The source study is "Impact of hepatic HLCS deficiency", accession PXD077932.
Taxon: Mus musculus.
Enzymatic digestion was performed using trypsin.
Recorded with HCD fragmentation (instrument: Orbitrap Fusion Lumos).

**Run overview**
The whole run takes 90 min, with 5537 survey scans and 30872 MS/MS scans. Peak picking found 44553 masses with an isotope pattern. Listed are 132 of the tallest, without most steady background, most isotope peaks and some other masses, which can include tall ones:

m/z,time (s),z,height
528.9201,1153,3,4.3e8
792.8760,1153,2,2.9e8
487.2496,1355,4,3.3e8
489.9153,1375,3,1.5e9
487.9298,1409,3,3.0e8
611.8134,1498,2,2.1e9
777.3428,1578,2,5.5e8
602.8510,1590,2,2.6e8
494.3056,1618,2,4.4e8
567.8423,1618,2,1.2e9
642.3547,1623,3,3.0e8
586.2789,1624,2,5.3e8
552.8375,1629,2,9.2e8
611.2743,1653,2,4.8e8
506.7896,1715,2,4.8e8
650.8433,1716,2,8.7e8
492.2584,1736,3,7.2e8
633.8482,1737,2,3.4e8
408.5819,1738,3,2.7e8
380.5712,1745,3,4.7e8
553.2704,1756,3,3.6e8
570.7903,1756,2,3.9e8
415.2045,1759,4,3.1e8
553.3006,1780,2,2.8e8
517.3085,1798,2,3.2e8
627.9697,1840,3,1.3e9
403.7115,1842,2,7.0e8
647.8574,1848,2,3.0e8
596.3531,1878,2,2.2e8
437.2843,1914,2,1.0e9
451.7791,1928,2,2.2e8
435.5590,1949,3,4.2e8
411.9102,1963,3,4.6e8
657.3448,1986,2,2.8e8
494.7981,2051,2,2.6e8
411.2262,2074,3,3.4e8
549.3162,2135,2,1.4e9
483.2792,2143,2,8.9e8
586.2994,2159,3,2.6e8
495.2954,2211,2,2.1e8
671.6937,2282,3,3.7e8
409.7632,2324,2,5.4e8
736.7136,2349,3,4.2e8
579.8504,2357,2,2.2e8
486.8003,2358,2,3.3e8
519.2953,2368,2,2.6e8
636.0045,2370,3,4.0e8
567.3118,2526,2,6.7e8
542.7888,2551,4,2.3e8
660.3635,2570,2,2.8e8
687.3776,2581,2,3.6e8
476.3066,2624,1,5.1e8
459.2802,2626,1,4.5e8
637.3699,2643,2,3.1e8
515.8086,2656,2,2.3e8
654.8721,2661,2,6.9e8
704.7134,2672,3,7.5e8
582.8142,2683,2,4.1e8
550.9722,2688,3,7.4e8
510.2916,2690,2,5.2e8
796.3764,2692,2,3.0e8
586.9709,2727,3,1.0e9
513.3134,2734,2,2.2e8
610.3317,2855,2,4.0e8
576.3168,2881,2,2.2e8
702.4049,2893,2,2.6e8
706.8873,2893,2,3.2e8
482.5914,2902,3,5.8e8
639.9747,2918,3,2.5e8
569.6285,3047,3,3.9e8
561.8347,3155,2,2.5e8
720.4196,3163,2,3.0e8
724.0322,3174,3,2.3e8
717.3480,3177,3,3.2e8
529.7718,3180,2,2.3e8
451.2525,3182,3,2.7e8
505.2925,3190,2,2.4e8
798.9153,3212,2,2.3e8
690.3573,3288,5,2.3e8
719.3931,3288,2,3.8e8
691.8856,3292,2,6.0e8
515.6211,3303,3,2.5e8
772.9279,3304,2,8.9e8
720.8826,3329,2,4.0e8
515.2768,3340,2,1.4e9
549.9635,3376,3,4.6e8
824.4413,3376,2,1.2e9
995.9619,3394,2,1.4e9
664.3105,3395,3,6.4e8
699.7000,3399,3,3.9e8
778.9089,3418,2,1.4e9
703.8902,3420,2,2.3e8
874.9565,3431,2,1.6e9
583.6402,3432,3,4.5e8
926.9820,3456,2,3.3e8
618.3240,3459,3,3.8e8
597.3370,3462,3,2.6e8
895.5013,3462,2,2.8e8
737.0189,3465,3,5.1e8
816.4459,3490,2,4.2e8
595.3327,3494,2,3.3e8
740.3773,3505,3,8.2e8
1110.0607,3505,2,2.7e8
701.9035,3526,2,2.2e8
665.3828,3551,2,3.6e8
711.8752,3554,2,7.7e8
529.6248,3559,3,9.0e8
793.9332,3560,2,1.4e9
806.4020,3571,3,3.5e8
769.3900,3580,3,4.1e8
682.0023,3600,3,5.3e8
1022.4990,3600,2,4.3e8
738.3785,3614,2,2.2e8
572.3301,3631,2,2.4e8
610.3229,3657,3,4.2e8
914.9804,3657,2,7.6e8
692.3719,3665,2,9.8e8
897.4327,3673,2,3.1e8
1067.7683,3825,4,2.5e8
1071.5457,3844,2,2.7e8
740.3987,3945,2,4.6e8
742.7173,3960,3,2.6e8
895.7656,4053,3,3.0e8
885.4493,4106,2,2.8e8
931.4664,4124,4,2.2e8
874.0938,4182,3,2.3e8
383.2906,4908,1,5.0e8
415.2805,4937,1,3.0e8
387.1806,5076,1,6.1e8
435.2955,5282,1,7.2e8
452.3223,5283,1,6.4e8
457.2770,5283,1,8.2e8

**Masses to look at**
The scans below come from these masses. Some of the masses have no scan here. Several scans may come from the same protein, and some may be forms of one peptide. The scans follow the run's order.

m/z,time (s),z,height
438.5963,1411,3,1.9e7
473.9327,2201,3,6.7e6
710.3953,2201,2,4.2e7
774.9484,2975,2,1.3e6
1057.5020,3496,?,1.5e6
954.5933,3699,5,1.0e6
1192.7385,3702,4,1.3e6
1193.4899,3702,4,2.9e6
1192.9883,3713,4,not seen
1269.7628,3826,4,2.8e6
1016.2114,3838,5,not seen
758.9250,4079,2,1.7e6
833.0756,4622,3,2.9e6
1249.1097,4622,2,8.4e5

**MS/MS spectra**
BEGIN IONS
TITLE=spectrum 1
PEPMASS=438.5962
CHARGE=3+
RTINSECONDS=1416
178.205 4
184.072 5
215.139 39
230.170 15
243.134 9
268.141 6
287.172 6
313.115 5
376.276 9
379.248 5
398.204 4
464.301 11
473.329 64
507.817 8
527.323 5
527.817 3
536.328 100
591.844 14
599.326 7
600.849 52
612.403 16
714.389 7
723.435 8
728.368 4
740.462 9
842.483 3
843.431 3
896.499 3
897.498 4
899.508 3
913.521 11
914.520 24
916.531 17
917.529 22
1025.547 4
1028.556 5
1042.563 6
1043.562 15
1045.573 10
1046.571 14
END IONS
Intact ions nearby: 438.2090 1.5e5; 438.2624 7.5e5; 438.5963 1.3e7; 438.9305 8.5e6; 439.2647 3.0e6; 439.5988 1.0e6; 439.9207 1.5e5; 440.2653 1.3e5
Matched peaks: 215.139 a2; 230.170 whole tag; 243.134 b2; 376.276 y1; 379.248 y4^2; 464.301 y6^2; 473.329 y2; 507.817 y7^2; 527.323 y8-H2O^2; 527.817 y8-NH3^2; 536.328 y8^2; 591.844 y9-H2O^2; 600.849 y9^2; 612.403 y3-NH3; 740.462 y4-NH3
Plausible peptides:
1. LEGSGLQRPK(tmt) - 99%

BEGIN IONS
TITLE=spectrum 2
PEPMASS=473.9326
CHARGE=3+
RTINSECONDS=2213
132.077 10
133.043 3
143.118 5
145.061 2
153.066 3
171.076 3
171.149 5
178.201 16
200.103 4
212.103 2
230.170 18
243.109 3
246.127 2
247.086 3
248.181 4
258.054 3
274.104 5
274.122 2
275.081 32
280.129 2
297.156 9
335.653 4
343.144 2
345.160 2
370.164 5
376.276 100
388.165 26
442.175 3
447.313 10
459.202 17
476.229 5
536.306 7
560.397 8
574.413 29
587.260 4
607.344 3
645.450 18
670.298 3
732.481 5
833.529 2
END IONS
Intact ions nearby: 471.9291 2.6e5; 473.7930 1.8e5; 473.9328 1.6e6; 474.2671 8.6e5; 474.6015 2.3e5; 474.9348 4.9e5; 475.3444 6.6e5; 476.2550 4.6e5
Matched peaks: 133.043 imm C(cam); 200.103 AQ internal; 230.170 whole tag; 246.127 C(cam)I-CO internal; 247.086 a2; 258.054 b2-NH3; 274.122 C(cam)I internal; 275.081 b2; 345.160 C(cam)IA internal; 376.276 y1; 388.165 b3; 442.175 b4-NH3; 459.202 b4; 574.413 y3; 587.260 b5; 645.450 y4; 670.298 b6-H2O; 732.481 y5; 833.529 y6
Plausible peptides:
1. NC(cam)IAQTSAVVK(tmt) - 99%

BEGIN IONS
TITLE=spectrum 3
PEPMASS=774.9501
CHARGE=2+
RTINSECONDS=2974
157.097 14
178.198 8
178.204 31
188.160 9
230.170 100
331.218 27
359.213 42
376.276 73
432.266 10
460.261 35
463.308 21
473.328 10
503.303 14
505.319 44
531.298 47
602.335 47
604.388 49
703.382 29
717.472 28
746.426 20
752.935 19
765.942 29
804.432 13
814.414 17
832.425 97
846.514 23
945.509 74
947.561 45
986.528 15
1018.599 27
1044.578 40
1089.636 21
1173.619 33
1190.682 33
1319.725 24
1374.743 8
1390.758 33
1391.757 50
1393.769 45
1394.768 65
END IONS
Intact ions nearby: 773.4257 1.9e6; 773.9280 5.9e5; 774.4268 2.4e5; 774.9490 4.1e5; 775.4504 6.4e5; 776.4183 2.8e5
Matched peaks: 230.170 whole tag; 331.218 a1; 359.213 b1; 376.276 y1; 432.266 a2; 460.261 b2; 503.303 a3; 505.319 y2; 531.298 b3; 602.335 b4; 604.388 y3; 703.382 b5; 717.472 y4; 765.942 precursor-H2O^2; 804.432 a6; 814.414 b6-H2O; 832.425 b6; 846.514 y5; 945.509 b7; 947.561 y6; 1018.599 y7; 1044.578 b8; 1089.636 y8; 1173.619 b9; 1190.682 y9
Plausible peptides:
1. (tmt)-ETAATEIVEK(tmt) - 99%

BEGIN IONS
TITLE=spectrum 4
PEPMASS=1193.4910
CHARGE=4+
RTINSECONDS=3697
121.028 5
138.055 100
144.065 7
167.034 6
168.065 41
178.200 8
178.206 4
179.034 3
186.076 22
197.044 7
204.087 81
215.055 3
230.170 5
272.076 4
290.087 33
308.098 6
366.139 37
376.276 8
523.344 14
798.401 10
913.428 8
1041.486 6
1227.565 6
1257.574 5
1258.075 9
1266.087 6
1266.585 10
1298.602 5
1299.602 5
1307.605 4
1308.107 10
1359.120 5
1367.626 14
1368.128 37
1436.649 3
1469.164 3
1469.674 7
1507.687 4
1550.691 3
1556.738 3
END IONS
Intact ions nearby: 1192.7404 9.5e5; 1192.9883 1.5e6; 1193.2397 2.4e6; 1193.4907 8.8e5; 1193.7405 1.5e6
Matched peaks: 138.055 oxonium HexNAc fragment; 144.065 oxonium HexNAc fragment; 168.065 oxonium HexNAc-2H2O; 186.076 oxonium HexNAc-H2O; 204.087 oxonium HexNAc; 230.170 whole tag; 366.139 oxonium HexHexNAc; 376.276 y1; 523.344 y2; 798.401 y4; 913.428 y5; 1041.486 y6; 1227.565 y7; 1266.087 Y0^2; 1266.585 Y0^2 M+1; 1298.602 y8; 1299.602 y8 M+1; 1367.626 Y1^2; 1368.128 Y1^2 M+1; 1469.164 Y2^2; 1469.674 Y2^2 M+1
Plausible peptides:
1. (tmt)-EGNC(cam)SAQSGLAWQDC(cam)DFK(tmt) plus an N-glycan near 2239 Da; its composition is open, taking the precursor as the M+1 isotope peak - 90%

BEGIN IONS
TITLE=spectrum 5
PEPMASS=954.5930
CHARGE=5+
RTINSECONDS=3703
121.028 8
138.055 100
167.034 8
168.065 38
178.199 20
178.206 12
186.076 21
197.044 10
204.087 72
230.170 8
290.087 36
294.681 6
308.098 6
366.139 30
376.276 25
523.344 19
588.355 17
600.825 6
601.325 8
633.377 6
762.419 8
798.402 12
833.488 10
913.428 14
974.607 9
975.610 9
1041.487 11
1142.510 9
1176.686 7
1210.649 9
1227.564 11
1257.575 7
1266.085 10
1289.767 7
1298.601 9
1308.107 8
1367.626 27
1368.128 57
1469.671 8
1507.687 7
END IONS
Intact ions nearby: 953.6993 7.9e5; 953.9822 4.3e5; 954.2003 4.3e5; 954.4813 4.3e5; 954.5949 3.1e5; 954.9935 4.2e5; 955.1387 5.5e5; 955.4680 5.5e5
Matched peaks: 138.055 oxonium HexNAc fragment; 168.065 oxonium HexNAc-2H2O; 186.076 oxonium HexNAc-H2O; 204.087 oxonium HexNAc; 230.170 whole tag; 290.087 oxonium NeuGc-H2O; 308.098 oxonium NeuGc; 366.139 oxonium HexHexNAc; 376.276 y1; 523.344 y2; 798.402 y4; 913.428 y5; 1041.487 y6; 1227.564 y7; 1266.085 Y0^2; 1298.601 y8; 1367.626 Y1^2; 1368.128 Y1^2 M+1
Plausible peptides:
1. (tmt)-EGN(HexNAc4Hex5NeuGc2)C(cam)SAQSGLAWQDC(cam)DFK(tmt) at M+1 - 90%

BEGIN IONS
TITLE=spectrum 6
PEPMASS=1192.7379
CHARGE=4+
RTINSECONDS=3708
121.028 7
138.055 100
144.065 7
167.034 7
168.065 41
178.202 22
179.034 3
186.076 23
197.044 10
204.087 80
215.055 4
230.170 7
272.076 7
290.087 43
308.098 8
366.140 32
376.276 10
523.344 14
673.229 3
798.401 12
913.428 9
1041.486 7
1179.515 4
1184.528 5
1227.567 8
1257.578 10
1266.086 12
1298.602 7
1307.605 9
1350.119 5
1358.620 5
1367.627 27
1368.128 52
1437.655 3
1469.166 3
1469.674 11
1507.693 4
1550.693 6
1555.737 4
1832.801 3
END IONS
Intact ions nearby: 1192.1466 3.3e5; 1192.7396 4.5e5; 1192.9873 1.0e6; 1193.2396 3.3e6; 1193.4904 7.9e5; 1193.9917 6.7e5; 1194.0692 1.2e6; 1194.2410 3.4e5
Matched peaks: 138.055 oxonium HexNAc fragment; 144.065 oxonium HexNAc fragment; 168.065 oxonium HexNAc-2H2O; 186.076 oxonium HexNAc-H2O; 204.087 oxonium HexNAc; 230.170 whole tag; 290.087 oxonium NeuGc-H2O; 308.098 oxonium NeuGc; 366.140 oxonium HexHexNAc; 376.276 y1; 523.344 y2; 798.401 y4; 913.428 y5; 1041.486 y6; 1227.567 y7; 1266.086 Y0^2; 1298.602 y8; 1367.627 Y1^2; 1368.128 Y1^2 M+1; 1469.166 Y2^2; 1469.674 Y2^2 M+1; 1555.737 y11
Plausible peptides:
1. (tmt)-EGN(HexNAc4Hex5NeuGc2)C(cam)SAQSGLAWQDC(cam)DFK(tmt) - 90%

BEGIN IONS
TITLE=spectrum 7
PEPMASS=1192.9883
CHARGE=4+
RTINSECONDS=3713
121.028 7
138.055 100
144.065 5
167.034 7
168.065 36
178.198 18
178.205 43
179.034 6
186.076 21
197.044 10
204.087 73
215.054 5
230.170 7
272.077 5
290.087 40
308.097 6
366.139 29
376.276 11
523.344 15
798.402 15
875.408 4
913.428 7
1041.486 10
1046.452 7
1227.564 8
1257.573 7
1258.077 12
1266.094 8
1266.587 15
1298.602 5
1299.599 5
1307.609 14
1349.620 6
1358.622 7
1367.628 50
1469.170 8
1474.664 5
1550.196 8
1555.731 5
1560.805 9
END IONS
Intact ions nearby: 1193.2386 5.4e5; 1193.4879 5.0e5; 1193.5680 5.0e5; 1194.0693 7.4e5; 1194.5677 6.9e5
Matched peaks: 138.055 oxonium HexNAc fragment; 144.065 oxonium HexNAc fragment; 168.065 oxonium HexNAc-2H2O; 186.076 oxonium HexNAc-H2O; 204.087 oxonium HexNAc; 230.170 whole tag; 290.087 oxonium NeuGc-H2O; 308.097 oxonium NeuGc; 366.139 oxonium HexHexNAc; 376.276 y1; 523.344 y2; 798.402 y4; 913.428 y5; 1041.486 y6; 1227.564 y7; 1266.094 Y0^2; 1266.587 Y0^2 M+1; 1298.602 y8; 1299.599 y8 M+1; 1367.628 Y1^2; 1469.170 Y2^2; 1550.196 Y3^2; 1555.731 y11
Plausible peptides:
1. (tmt)-EGN(HexNAc4Hex5NeuGc2)C(cam)SAQSGLAWQDC(cam)DFK(tmt) at M+1 - 90%

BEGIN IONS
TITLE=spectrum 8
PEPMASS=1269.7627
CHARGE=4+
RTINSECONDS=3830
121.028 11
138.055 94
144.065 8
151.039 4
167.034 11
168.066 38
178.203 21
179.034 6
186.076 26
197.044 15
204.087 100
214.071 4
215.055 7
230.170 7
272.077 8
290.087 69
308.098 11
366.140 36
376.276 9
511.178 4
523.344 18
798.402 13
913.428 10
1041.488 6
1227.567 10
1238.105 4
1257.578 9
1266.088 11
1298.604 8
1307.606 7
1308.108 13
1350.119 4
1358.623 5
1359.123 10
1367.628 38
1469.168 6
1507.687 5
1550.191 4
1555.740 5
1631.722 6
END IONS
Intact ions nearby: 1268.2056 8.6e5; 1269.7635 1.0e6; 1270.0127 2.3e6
Matched peaks: 138.055 oxonium HexNAc fragment; 144.065 oxonium HexNAc fragment; 168.066 oxonium HexNAc-2H2O; 186.076 oxonium HexNAc-H2O; 204.087 oxonium HexNAc; 230.170 whole tag; 290.087 oxonium NeuGc-H2O; 308.098 oxonium NeuGc; 366.140 oxonium HexHexNAc; 376.276 y1; 523.344 y2; 798.402 y4; 913.428 y5; 1041.488 y6; 1227.567 y7; 1266.088 Y0^2; 1298.604 y8; 1367.628 Y1^2; 1469.168 Y2^2; 1550.191 Y3^2; 1555.740 y11
Plausible peptides:
1. (tmt)-EGN(HexNAc4Hex5NeuGc3)C(cam)SAQSGLAWQDC(cam)DFK(tmt) at M+1 - 90%

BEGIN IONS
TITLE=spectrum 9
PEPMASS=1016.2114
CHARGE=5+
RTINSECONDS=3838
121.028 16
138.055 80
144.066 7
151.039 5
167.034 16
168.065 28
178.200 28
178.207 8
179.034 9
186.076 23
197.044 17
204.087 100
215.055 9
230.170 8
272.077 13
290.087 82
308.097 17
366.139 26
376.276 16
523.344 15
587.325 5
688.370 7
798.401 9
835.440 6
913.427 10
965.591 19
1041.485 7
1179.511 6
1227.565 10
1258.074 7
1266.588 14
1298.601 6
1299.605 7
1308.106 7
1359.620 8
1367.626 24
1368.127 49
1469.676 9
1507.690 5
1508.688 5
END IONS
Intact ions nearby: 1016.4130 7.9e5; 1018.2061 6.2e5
Matched peaks: none
Plausible peptides: no peptide assigned

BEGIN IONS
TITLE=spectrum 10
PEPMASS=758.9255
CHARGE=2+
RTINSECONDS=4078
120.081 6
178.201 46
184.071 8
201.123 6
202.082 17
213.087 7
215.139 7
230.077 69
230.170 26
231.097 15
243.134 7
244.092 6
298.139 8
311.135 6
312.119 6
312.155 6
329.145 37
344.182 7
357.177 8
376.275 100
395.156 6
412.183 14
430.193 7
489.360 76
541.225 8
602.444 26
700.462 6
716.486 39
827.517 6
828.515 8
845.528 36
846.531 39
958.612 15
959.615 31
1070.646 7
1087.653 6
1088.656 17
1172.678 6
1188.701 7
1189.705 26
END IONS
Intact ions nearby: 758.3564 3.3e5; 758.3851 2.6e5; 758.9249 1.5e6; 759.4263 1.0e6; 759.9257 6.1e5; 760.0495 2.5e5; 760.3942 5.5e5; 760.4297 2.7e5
Matched peaks: 201.123 VT internal; 202.082 a2; 213.087 TE-H2O internal; 215.139 EL-CO internal; 230.077 b2; 230.170 whole tag; 231.097 TE internal; 243.134 EL internal; 244.092 EN internal; 311.135 b3-H2O; 312.119 b3-NH3; 329.145 b3; 344.182 TEL internal; 357.177 LEN internal; 376.275 y1; 412.183 b4-H2O; 430.193 b4; 489.360 y2; 541.225 b5-H2O; 602.444 y3; 716.486 y4; 827.517 y5-H2O; 845.528 y5; 846.531 y5 M+1; 958.612 y6; 1087.653 y7; 1188.701 y8
Plausible peptides:
1. NDVTELENLIK(tmt) - 99%

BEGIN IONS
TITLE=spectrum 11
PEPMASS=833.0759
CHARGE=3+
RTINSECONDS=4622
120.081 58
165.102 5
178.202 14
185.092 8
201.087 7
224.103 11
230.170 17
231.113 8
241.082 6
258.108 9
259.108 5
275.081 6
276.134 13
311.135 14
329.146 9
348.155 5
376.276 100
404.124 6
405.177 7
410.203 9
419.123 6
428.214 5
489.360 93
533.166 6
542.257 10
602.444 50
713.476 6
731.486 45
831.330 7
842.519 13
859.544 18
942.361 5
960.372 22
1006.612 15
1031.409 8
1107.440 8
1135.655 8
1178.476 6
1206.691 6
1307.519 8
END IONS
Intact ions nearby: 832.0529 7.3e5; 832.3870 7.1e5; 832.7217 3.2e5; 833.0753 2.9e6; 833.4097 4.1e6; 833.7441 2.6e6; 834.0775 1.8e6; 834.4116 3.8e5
Matched peaks: 120.081 imm F; 185.092 b2; 201.087 AE internal; 230.170 whole tag; 258.108 QE internal; 275.081 NC(cam) internal; 276.134 FQ internal; 329.146 PSGS internal; 348.155 EFA internal; 376.276 y1; 404.124 NC(cam)E internal; 405.177 EFQ internal; 419.123 C(cam)EE internal; 428.214 PSGSV internal; 489.360 y2; 533.166 NC(cam)EE internal; 542.257 PSGSVN internal; 602.444 y3; 713.476 y4-H2O; 731.486 y4; 842.519 y5-NH3; 859.544 y5; 1006.612 y6; 1135.655 y7; 1206.691 y8
Plausible peptides:
1. (ac)-AAPSGSVNC(cam)EEFAEFQELLK(tmt) - 90%

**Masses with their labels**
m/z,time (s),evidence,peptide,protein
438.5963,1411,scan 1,LEGSGLQRPK(tmt),Tgm1
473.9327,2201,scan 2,NC(cam)IAQTSAVVK(tmt),Mix23
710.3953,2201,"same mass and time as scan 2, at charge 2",NC(cam)IAQTSAVVK(tmt),Mix23
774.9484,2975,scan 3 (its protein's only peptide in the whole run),(tmt)-ETAATEIVEK(tmt),Pars2 (rests on one peptide)
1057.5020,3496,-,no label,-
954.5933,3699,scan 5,(tmt)-EGN(HexNAc4Hex5NeuGc2)C(cam)SAQSGLAWQDC(cam)DFK(tmt) at M+1,Kng1
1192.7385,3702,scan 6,(tmt)-EGN(HexNAc4Hex5NeuGc2)C(cam)SAQSGLAWQDC(cam)DFK(tmt),Kng1
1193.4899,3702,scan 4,"(tmt)-EGNC(cam)SAQSGLAWQDC(cam)DFK(tmt) carrying about 2239 Da of N-glycan of unsettled composition, taking the precursor as the M+1 isotope peak",Kng1
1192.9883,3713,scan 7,(tmt)-EGN(HexNAc4Hex5NeuGc2)C(cam)SAQSGLAWQDC(cam)DFK(tmt) at M+1,Kng1
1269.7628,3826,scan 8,(tmt)-EGN(HexNAc4Hex5NeuGc3)C(cam)SAQSGLAWQDC(cam)DFK(tmt) at M+1,Kng1
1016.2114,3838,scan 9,no label,-
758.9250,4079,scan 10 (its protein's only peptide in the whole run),NDVTELENLIK(tmt),Sfr1 (rests on one peptide)
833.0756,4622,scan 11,(ac)-AAPSGSVNC(cam)EEFAEFQELLK(tmt),Mix23
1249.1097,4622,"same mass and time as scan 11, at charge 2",(ac)-AAPSGSVNC(cam)EEFAEFQELLK(tmt),Mix23

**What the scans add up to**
- Scans 2 and 11: 2 peptides of Protein MIX23 (Mix23, Q8R3Q6). These scans cover residues 2-21 and 73-83 of its 144 residues.